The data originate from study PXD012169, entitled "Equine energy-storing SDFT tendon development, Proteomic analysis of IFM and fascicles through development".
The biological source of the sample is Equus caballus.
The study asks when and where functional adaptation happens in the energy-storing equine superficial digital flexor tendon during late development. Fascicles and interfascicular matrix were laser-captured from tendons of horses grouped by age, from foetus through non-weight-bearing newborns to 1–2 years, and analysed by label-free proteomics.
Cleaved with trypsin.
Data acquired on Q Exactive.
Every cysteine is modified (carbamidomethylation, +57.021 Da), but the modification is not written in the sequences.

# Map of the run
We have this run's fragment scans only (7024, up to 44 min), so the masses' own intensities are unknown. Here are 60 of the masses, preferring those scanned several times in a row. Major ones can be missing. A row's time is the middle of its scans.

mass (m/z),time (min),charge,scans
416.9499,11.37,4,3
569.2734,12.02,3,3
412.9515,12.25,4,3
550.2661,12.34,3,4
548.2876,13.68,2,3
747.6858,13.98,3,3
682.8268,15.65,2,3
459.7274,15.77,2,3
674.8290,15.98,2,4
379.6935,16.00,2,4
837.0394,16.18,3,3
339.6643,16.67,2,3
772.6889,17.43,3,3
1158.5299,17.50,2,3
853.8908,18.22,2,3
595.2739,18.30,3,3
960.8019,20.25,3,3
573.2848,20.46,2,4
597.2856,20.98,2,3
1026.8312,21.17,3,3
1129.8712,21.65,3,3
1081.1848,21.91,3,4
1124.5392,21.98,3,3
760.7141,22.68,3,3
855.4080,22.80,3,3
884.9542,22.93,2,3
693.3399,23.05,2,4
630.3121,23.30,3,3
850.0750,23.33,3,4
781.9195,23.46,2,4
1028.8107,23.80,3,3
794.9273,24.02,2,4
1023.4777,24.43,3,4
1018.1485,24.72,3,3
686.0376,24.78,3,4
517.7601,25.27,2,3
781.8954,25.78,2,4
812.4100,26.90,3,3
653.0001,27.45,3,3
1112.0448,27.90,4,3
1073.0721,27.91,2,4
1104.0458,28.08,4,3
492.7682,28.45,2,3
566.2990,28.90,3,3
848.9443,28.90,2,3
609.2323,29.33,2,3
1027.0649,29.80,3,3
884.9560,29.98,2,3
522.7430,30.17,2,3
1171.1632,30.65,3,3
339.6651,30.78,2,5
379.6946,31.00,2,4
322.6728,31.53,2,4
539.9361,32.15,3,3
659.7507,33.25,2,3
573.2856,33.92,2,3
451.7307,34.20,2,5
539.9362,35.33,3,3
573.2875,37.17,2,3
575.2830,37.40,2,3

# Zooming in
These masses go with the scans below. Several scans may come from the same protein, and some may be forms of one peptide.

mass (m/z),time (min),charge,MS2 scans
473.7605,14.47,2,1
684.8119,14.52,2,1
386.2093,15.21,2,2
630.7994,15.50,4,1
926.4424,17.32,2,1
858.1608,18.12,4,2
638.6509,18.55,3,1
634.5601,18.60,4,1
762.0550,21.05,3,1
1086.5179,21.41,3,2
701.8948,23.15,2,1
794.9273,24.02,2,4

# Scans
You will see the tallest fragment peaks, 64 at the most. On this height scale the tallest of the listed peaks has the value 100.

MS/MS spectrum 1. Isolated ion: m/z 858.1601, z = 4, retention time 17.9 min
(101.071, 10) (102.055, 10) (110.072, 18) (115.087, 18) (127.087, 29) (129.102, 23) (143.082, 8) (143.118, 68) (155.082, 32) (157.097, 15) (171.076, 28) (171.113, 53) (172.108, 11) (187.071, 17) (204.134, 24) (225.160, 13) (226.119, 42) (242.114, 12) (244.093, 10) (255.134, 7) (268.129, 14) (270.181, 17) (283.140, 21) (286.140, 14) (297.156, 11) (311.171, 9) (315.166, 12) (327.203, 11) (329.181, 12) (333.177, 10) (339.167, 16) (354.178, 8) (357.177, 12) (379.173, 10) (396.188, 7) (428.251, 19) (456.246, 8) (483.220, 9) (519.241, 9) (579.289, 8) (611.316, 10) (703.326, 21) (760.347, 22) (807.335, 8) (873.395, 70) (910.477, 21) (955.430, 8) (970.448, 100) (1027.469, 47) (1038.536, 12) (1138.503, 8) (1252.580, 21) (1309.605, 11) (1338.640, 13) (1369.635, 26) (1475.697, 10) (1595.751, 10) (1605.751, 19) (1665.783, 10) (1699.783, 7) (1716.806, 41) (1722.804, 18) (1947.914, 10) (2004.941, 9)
Ion assignments: 204.13 = y2, 333.18 = y3, 519.24 = y5, 703.33 = y7, 760.35 = y8, 873.40 = y9, 970.45 = y10, 1027.47 = y11, 1309.61 = y14, 1605.75 = y18, 171.11 = b2, 270.18 = b3, 327.20 = b4, 456.25 = b5, 129.10 = y1-H2O, 315.17 = y3-H2O, 1138.50 = y12-NH3, 1475.70 = b34-H2O++, 143.12 = a2, 428.25 = a5, 115.09 = int. AA-CO, 127.09 = int. GP-CO, 143.08 = int. AA, 155.08 = int. GP, 157.10 = int. VG, 171.08 = int. P[+15.9949]G, 187.07 = int. GE, 226.12 = int. PQ, 242.11 = int. GPS, 268.13 = int. P[+15.9949]GP, 283.14 = int. GPQ, 286.14 = int. VGE, 297.16 = int. PGAA, 339.17 = int. P[+15.9949]GPA, 354.18 = int. AGPQ, 396.19 = int. QGPP[+15.9949], 483.22 = int. P[+15.9949]GPAGS, 101.07 = Imm-Q, 102.06 = Imm-E
Likeliest peptide: GLVGEP[+15.9949]GPAGSKGESGNKGEPGAAGPQGPP[+15.9949]GPSGEEGK, 0.20 or GLVGEPGPAGSKGESGNKGEP[+15.9949]GAAGPQGPP[+15.9949]GPSGEEGK, 0.10
The site of the modification is ambiguous.

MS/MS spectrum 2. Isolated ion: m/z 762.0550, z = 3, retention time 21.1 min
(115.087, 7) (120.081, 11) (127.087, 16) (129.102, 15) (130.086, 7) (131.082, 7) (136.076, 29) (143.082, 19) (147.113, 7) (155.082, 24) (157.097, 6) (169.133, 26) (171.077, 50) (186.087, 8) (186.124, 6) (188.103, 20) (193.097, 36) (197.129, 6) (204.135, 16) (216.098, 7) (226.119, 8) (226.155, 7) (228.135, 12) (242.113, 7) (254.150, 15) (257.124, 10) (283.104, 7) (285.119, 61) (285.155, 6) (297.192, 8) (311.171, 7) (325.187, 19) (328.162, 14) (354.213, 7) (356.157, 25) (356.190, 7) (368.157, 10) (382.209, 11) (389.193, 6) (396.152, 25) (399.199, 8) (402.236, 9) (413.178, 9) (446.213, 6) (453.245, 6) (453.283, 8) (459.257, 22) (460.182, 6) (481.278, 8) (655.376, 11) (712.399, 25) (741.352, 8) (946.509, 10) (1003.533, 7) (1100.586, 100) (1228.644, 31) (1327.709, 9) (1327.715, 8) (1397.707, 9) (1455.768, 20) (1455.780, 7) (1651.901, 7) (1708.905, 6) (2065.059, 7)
Ion assignments: 147.11 = y1, 204.14 = y2, 402.24 = y4, 459.26 = y5, 655.38 = y7, 712.40 = y8, 946.51 = y10, 1003.53 = y11, 1100.59 = y12, 1228.64 = y14, 1327.71 = y15, 1455.77 = y17, 1651.90 = y19, 1708.91 = y20, 129.10 = y1-H2O, 130.09 = y1-NH3, 186.12 = y2-H2O, 193.10 = a2, 226.12 = int. AGP, 228.14 = int. VGA, 254.15 = int. GPV, 285.12 = int. P[+15.9949]GN, 285.16 = int. GAVG, 311.17 = int. GPVG, 325.19 = int. AGPV, 356.16 = int. P[+15.9949]GNA, 389.19 = int. PGPH, 413.18 = int. P[+15.9949]GNAG, 446.21 = int. PGPHG, 481.28 = int. PVGAVG, 136.08 = Imm-Y
Likeliest peptide: GYP[+15.9949]GNAGPVGAVGAPGPHGPVGPTGK, 0.65

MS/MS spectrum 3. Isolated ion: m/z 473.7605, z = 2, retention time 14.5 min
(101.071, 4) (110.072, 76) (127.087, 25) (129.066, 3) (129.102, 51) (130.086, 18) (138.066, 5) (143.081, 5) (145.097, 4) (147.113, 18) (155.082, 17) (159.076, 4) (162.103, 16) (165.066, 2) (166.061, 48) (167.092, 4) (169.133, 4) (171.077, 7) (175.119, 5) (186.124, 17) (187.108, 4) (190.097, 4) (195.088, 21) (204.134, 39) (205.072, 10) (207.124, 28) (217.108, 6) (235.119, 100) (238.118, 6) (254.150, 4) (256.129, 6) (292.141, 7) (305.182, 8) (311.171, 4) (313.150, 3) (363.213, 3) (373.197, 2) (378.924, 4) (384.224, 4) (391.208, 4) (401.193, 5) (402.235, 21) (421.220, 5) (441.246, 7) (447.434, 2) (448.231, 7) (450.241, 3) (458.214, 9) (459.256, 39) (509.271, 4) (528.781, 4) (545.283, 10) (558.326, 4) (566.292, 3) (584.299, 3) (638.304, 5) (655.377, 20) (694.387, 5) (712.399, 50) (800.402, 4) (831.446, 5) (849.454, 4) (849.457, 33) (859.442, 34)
Ion assignments: 147.11 = y1, 204.13 = y2, 305.18 = y3, 402.24 = y4, 459.26 = y5, 558.33 = y6, 655.38 = y7, 712.40 = y8, 849.46 = y9, 235.12 = b2, 292.14 = b3, 545.28 = b6, 800.40 = b9, 129.10 = y1-H2O, 130.09 = y1-NH3, 186.12 = y2-H2O, 187.11 = y2-NH3, 384.22 = y4-H2O, 441.25 = y5-H2O, 694.39 = y8-H2O, 831.45 = y9-H2O, 217.11 = b2-H2O, 207.12 = a2, 127.09 = int. GP-CO, 155.08 = int. GP, 159.08 = int. TG, 167.09 = int. HG-CO, 195.09 = int. HG, 238.12 = int. GPT-H2O, 254.15 = int. GPV, 256.13 = int. GPT, 311.17 = int. GPVG, 313.15 = int. GPTG, 391.21 = int. HGPV, 509.27 = int. PVGPTG, 110.07 = Imm-H
Likeliest peptide: PHGPVGPTGK, 0.99

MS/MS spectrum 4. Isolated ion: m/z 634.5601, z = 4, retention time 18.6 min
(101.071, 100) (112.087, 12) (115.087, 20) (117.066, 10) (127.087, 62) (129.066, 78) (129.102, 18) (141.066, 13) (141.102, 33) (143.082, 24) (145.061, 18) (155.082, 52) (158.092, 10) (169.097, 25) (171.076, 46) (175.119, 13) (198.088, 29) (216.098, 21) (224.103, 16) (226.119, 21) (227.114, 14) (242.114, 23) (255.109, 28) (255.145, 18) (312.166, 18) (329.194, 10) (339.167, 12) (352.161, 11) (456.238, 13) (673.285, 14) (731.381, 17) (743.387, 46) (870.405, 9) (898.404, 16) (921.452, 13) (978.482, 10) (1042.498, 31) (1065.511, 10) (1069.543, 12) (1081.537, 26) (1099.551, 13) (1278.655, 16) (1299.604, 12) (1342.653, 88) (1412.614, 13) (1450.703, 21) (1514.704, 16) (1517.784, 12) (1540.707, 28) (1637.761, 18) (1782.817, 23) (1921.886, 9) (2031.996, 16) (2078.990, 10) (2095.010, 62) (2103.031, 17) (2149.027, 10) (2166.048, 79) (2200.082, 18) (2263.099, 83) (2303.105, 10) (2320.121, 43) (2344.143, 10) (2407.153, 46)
Ion assignments: 175.12 = y1, 329.19 = y3, 743.39 = y7, 1042.50 = y10, 1342.65 = y13, 1514.70 = y15, 1782.82 = y18, 2095.01 = y21, 2166.05 = y22, 2263.10 = y23, 2320.12 = y24, 2407.15 = y25, 129.07 = b2, 216.10 = b3, 158.09 = y1-NH3, 255.15 = y2-NH3, 312.17 = y3-NH3, 1921.89 = y19-NH3, 2149.03 = y22-NH3, 2303.11 = y24-NH3, 198.09 = b3-H2O, 255.11 = b4-H2O, 352.16 = b5-H2O, 101.07 = a2, 117.07 = int. SG-CO, 127.09 = int. GP-CO, 141.10 = int. PA-CO, 143.08 = int. P[+15.9949]G-CO, 145.06 = int. SG, 155.08 = int. GP, 169.10 = int. PA, 171.08 = int. P[+15.9949]G, 224.10 = int. SGP-H2O, 226.12 = int. GPA, 242.11 = int. SGP, 112.09 = Imm-R-NH3
Likeliest peptide: GASGPAGVRGPNGDSGRP[+15.9949]GEP[+15.9949]GLMGPR, 0.35

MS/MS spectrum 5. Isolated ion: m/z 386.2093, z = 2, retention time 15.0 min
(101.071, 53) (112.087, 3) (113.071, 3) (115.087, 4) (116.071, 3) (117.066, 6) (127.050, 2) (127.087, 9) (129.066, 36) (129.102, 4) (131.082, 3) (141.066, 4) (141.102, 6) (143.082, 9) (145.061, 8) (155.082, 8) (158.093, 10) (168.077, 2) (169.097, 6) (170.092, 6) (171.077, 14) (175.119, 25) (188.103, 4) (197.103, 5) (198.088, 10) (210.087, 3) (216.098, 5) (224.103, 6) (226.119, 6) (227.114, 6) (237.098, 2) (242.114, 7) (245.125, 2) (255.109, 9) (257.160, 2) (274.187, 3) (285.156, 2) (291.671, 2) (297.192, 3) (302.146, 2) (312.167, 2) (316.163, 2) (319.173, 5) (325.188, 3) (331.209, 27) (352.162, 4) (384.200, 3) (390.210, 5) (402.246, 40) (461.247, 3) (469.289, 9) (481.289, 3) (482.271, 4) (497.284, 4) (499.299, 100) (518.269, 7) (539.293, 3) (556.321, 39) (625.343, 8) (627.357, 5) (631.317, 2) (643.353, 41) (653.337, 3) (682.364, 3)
Ion assignments: 175.12 = y1, 274.19 = y2, 331.21 = y3, 402.25 = y4, 499.30 = y5, 556.32 = y6, 643.35 = y7, 129.07 = b2, 216.10 = b3, 158.09 = y1-NH3, 257.16 = y2-NH3, 482.27 = y5-NH3, 539.29 = y6-NH3, 625.34 = y7-H2O, 198.09 = b3-H2O, 255.11 = b4-H2O, 352.16 = b5-H2O, 101.07 = a2, 188.10 = a3, 117.07 = int. SG-CO, 127.05 = int. SG-H2O, 127.09 = int. GP-CO, 141.10 = int. PA-CO, 145.06 = int. SG, 155.08 = int. GP, 169.10 = int. PA, 224.10 = int. SGP-H2O, 226.12 = int. GPA, 242.11 = int. SGP, 325.19 = int. PAGV, 112.09 = Imm-R-NH3
Likeliest peptide: GASGPAGVR, 0.99

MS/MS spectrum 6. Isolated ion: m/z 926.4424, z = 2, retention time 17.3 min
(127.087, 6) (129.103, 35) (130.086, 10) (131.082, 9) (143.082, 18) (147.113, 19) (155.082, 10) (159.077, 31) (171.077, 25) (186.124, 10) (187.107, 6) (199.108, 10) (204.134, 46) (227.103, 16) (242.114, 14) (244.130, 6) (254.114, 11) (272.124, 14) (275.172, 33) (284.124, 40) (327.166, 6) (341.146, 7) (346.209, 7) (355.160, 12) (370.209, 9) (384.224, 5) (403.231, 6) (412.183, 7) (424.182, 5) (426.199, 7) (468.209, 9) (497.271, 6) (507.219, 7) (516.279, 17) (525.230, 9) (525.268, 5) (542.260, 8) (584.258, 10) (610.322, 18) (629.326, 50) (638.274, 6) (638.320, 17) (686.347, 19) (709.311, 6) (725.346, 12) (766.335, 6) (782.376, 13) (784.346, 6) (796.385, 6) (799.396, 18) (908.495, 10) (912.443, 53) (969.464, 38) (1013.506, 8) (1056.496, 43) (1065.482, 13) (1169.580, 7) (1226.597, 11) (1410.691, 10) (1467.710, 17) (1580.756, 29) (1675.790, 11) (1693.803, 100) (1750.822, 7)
Ion assignments: 147.11 = y1, 204.13 = y2, 275.17 = y3, 346.21 = y4, 403.23 = y5, 516.28 = y6, 629.33 = y7, 686.35 = y8, 799.40 = y9, 912.44 = y10, 969.46 = y11, 1056.50 = y12, 1169.58 = y13, 1226.60 = y14, 1410.69 = y16, 1467.71 = y17, 1580.76 = y18, 1693.80 = y19, 1750.82 = y20, 159.08 = b2, 272.12 = b3, 796.39 = b9, 129.10 = y1-H2O, 130.09 = y1-NH3, 186.12 = y2-H2O, 187.11 = y2-NH3, 782.38 = y9-NH3, 725.35 = y17-H2O++, 1675.79 = y19-H2O, 254.11 = b3-H2O, 424.18 = b5-H2O, 131.08 = a2, 244.13 = a3, 127.09 = int. GP-CO, 143.08 = int. AA, 155.08 = int. GP, 171.08 = int. GP[+15.9949], 199.11 = int. P[+15.9949]P[+15.9949]-CO, 227.10 = int. P[+15.9949]P[+15.9949], 242.11 = int. GPS, 284.12 = int. GP[+15.9949]P[+15.9949], 341.15 = int. GP[+15.9949]P[+15.9949]G, 355.16 = int. P[+15.9949]GPS, 412.18 = int. P[+15.9949]GPSG, 426.20 = int. P[+15.9949]P[+15.9949]GAA, 468.21 = int. P[+15.9949]P[+15.9949]GPS, 525.23 = int. P[+15.9949]P[+15.9949]GPSG, 525.27 = int. P[+15.9949]GPSGI
Likeliest peptide: TGP[+15.9949]P[+15.9949]GPSGISGP[+15.9949]P[+15.9949]GP[+15.9949]P[+15.9949]GAAGK, 0.90

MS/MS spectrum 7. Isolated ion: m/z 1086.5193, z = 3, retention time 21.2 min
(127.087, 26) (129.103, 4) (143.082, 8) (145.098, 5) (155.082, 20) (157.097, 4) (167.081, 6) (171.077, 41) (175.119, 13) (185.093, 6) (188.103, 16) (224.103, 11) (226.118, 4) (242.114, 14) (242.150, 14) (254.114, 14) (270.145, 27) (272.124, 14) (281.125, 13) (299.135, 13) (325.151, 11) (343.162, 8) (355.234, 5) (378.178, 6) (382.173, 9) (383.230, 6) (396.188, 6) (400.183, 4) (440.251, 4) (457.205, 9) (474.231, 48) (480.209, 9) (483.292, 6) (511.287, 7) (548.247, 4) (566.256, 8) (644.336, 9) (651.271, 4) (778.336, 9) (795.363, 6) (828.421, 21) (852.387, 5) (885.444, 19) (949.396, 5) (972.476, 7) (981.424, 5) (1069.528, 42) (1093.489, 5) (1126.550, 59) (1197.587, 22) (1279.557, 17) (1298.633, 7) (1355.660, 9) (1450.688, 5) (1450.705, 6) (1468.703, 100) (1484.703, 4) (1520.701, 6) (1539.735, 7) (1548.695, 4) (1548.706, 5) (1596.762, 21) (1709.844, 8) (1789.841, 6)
Ion assignments: 175.12 = y1, 474.23 = y4, 644.34 = y6, 828.42 = y8, 885.44 = y9, 972.48 = y10, 1069.53 = y11, 1126.55 = y12, 1197.59 = y13, 1298.63 = y14, 1355.66 = y15, 1468.70 = y16, 1539.74 = y17, 1596.76 = y18, 1709.84 = y19, 155.08 = b2, 242.11 = b3, 299.14 = b4, 396.19 = b5, 566.26 = b7, 1093.49 = b12, 1279.56 = b14, 1548.70 = b17, 1789.84 = b20, 457.21 = y4-NH3, 1450.69 = y16-H2O, 224.10 = b3-H2O, 281.13 = b4-H2O, 378.18 = b5-H2O, 548.25 = b7-H2O, 127.09 = a2, 1520.70 = a17, 129.10 = int. GV-CO, 143.08 = int. P[+15.9949]G-CO, 157.10 = int. GV, 167.08 = int. PS-H2O, 171.08 = int. P[+15.9949]G, 185.09 = int. PS, 226.12 = int. AGP, 242.15 = int. LGA, 254.11 = int. P[+15.9949]GT-H2O, 270.15 = int. P[+15.9949]GV, 272.12 = int. P[+15.9949]GT, 325.15 = int. GPP[+15.9949]G, 343.16 = int. AP[+15.9949]GT, 383.23 = int. P[+15.9949]GVL, 400.18 = int. P[+15.9949]GTAG, 440.25 = int. P[+15.9949]GVLG, 511.29 = int. P[+15.9949]GVLGA
Likeliest peptide: GPSGPP[+15.9949]GP[+15.9949]DGNKGEP[+15.9949]GVLGAP[+15.9949]GTAGPSGPSGLP[+15.9949]GER, 0.65

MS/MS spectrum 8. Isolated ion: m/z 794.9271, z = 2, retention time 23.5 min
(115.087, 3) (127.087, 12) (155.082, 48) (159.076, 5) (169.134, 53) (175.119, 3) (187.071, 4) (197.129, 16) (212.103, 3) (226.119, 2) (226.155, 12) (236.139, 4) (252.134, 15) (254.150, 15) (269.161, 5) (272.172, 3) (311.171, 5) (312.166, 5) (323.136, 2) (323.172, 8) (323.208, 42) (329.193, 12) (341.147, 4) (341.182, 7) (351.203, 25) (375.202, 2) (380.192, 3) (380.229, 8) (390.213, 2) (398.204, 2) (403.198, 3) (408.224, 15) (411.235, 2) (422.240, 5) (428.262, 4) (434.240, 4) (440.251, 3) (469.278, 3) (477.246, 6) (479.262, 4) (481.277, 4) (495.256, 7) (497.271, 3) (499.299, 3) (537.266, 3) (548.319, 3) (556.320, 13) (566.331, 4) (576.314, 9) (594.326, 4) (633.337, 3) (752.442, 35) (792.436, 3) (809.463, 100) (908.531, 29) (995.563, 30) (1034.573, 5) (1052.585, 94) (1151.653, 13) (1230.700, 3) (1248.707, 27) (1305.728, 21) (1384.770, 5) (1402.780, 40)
Ion assignments: 175.12 = y1, 272.17 = y2, 329.19 = y3, 428.26 = y4, 499.30 = y5, 556.32 = y6, 752.44 = y8, 809.46 = y9, 908.53 = y10, 995.56 = y11, 1052.59 = y12, 1151.65 = y13, 1248.71 = y14, 1305.73 = y15, 1402.78 = y16, 187.07 = b2, 341.15 = b4, 537.27 = b6, 312.17 = y3-NH3, 411.24 = y4-NH3, 792.44 = y9-NH3, 1034.57 = y12-H2O, 1230.70 = y14-H2O, 1384.77 = y16-H2O, 323.14 = b4-H2O, 159.08 = a2, 127.09 = int. PG-CO, 155.08 = int. PG, 169.13 = int. PV-CO, 197.13 = int. PV, 252.13 = int. PGP, 254.15 = int. GPV, 311.17 = int. GPVG, 341.18 = int. PVGS, 351.20 = int. PGPV, 408.22 = int. PGPVG, 440.25 = int. PVGSV, 481.28 = int. PVGAVG, 495.26 = int. PGPVGS, 497.27 = int. PVGSVG
Likeliest peptide: GEPGPVGSVGPVGAVGPR, 0.99

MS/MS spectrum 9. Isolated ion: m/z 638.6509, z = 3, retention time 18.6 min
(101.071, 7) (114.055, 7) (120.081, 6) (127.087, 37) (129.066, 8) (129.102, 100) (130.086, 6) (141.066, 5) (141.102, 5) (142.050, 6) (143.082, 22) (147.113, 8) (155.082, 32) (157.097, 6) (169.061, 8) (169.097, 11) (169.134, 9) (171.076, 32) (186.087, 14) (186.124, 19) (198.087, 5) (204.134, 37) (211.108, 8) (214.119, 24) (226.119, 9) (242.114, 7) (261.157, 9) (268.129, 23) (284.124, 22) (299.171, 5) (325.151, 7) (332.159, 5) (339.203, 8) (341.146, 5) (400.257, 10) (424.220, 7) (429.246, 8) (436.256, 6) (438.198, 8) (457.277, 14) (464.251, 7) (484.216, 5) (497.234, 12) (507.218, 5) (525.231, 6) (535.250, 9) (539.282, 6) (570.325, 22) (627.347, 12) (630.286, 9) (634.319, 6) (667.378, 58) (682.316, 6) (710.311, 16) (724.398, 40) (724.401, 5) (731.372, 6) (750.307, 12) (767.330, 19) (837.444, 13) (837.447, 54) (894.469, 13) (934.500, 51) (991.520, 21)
Ion assignments: 147.11 = y1, 464.25 = y4, 129.07 = b2, 682.32 = b14++, 129.10 = y1-H2O, 130.09 = y1-NH3, 101.07 = a2
Likeliest peptide: AGEPGRHGKDGLMGSPGYK, 0.20 or GPP[+15.9949]GPP[+15.9949]GPPGEQGLP[+15.9949]GLEGR, 0.05 or GPP[+15.9949]GPP[+15.9949]GPP[+15.9949]GEQGLPGLEGR, 0.05

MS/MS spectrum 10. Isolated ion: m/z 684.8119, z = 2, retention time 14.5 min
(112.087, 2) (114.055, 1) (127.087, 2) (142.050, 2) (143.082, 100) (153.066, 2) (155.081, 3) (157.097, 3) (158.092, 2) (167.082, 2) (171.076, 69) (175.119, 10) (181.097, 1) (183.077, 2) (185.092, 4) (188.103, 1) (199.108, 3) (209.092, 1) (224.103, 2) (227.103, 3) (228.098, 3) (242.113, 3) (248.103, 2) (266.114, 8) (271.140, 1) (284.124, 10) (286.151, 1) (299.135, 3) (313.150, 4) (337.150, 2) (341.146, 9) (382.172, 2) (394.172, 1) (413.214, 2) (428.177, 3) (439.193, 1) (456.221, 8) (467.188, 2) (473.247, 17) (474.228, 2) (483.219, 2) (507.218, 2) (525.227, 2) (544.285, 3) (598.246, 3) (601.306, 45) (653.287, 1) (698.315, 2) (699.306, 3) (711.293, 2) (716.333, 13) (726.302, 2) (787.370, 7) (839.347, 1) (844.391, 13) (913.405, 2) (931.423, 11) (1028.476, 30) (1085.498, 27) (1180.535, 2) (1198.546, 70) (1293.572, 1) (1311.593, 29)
Ion assignments: 175.12 = y1, 716.33 = y7, 787.37 = y8, 844.39 = y9, 1311.59 = y14, 525.23 = b6, 653.29 = b8, 158.09 = y1-NH3, 699.31 = y7-NH3, 1293.57 = y14-H2O, 394.17 = b5-H2O, 507.22 = b6-H2O, 112.09 = Imm-R-NH3
Likeliest peptide: GEAGPP[+15.9949]GAPGQDGSR, 0.25 or GEAGP[+15.9949]PGAPGQDGSR, 0.10
The site of the modification is ambiguous.

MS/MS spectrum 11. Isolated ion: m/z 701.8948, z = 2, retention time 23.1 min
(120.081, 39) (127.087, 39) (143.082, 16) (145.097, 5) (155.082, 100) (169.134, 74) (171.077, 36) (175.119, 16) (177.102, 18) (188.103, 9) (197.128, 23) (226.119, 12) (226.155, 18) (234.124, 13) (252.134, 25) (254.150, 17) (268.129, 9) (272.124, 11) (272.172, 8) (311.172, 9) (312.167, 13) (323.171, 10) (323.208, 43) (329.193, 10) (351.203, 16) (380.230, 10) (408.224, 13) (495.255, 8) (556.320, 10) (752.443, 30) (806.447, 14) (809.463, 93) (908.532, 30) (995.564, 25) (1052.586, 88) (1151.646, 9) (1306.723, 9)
Against scan 8, this peptide measures about 186.06 Da lighter. Shared peaks include that scan's y3, y6, y8, y9, y10, y11, y12 and y13. Shifted by that mass: scan 8's b4 to 155.08 (b2 here), b6 to 351.20 (b4 here).
Ion assignments: 175.12 = y1, 272.17 = y2, 329.19 = y3, 556.32 = y6, 752.44 = y8, 809.46 = y9, 908.53 = y10, 995.56 = y11, 1052.59 = y12, 1151.65 = y13, 155.08 = b2, 252.13 = b3, 351.20 = b4, 408.22 = b5, 495.26 = b6, 312.17 = y3-NH3, 234.12 = b3-H2O, 127.09 = a2, 323.21 = a4, 380.23 = a5, 169.13 = int. PV-CO, 197.13 = int. PV, 254.15 = int. GPV, 311.17 = int. GPVG
Likeliest peptide: PGPVGSVGPVGAVGPR, 0.99

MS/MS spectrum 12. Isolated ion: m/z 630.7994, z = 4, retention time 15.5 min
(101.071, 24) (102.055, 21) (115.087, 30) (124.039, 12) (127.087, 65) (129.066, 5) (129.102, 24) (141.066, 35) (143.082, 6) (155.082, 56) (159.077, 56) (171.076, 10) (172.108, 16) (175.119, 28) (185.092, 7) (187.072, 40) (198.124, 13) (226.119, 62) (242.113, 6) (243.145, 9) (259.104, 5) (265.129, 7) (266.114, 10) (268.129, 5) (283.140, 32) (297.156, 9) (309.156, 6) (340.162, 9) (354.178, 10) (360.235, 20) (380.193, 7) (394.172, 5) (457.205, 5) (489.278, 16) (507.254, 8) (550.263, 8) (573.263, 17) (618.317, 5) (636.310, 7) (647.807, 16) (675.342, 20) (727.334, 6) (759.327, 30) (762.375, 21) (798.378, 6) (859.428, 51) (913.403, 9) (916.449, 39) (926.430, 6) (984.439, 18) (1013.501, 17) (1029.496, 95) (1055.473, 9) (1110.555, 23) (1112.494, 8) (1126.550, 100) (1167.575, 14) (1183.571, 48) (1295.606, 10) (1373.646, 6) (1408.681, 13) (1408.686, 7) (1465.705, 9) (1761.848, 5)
Ion assignments: 175.12 = y1, 360.24 = y3, 489.28 = y4, 618.32 = y5, 675.34 = y6, 762.38 = y7, 859.43 = y8, 916.45 = y9, 1013.50 = y10, 507.25 = y10++, 1110.56 = y11, 1167.58 = y12, 1408.68 = y14, 1465.71 = y15, 1761.85 = y19, 187.07 = b2, 573.26 = b6, 759.33 = b8, 913.40 = b10, 457.21 = b10++, 984.44 = b11, 1055.47 = b12, 1112.49 = b13, 172.11 = y3-NH3++, 1029.50 = y22-H2O++, 159.08 = a2, 115.09 = int. AA-CO, 127.09 = int. PG-CO, 129.07 = int. GA, 143.08 = int. AA, 155.08 = int. PG, 171.08 = int. GP[+15.9949], 185.09 = int. PS, 226.12 = int. PGA, 242.11 = int. P[+15.9949]Q, 243.15 = int. NK, 259.10 = int. SGN, 283.14 = int. QGP, 297.16 = int. PGAA, 309.16 = int. GPPG, 354.18 = int. PGAAG, 380.19 = int. QGPP, 550.26 = int. P[+15.9949]QGPPG, 101.07 = Imm-Q, 102.06 = Imm-E
Likeliest peptide: GESGNKGEPGAAGP[+15.9949]QGPPGPSGEEGKR, 0.30 or GESGNKGEPGAAGPQGPP[+15.9949]GPSGEEGKR, 0.30 or GESGNKGEPGAAGPQGP[+15.9949]PGPSGEEGKR, 0.15
The site of the modification is ambiguous.

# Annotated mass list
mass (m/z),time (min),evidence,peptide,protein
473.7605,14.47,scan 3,PHGPVGPTGK,COL1A2
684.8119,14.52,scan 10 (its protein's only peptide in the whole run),GEAGPP[+15.9949]GAPGQDGSR (only a guess),"COL21A1, if the peptide is right (rests on one peptide)"
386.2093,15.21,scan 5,GASGPAGVR,COL1A2
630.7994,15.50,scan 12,GESGNKGEPGAAGP[+15.9949]QGPPGPSGEEGKR (only a guess),"COL1A2, if the peptide is right"
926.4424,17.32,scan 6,TGP[+15.9949]P[+15.9949]GPSGISGP[+15.9949]P[+15.9949]GP[+15.9949]P[+15.9949]GAAGK,COL1A2
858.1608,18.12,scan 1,GLVGEP[+15.9949]GPAGSKGESGNKGEPGAAGPQGPP[+15.9949]GPSGEEGK (only a guess),"COL1A2, if the peptide is right"
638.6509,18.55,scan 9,AGEPGRHGKDGLMGSPGYK (only a guess),-
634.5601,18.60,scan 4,GASGPAGVRGPNGDSGRP[+15.9949]GEP[+15.9949]GLMGPR (only a guess),"COL1A2, if the peptide is right"
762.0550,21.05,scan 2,GYP[+15.9949]GNAGPVGAVGAPGPHGPVGPTGK (uncertain),"COL1A2, if the peptide is right"
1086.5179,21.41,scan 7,GPSGPP[+15.9949]GP[+15.9949]DGNKGEP[+15.9949]GVLGAP[+15.9949]GTAGPSGPSGLP[+15.9949]GER (uncertain),"COL1A2, if the peptide is right"
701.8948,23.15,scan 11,PGPVGSVGPVGAVGPR,COL1A2
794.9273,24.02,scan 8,GEPGPVGSVGPVGAVGPR,COL1A2

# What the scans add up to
- Scans 3, 5, 6, 8 and 11: 5 peptides of Collagen type I alpha 2 chain (COL1A2, F6RTI8). These scans cover residues 422-430, 793-813, 963-972 and 977-994 of its 1364 residues. Scans 1, 2, 4, 7 and 12 may belong here too.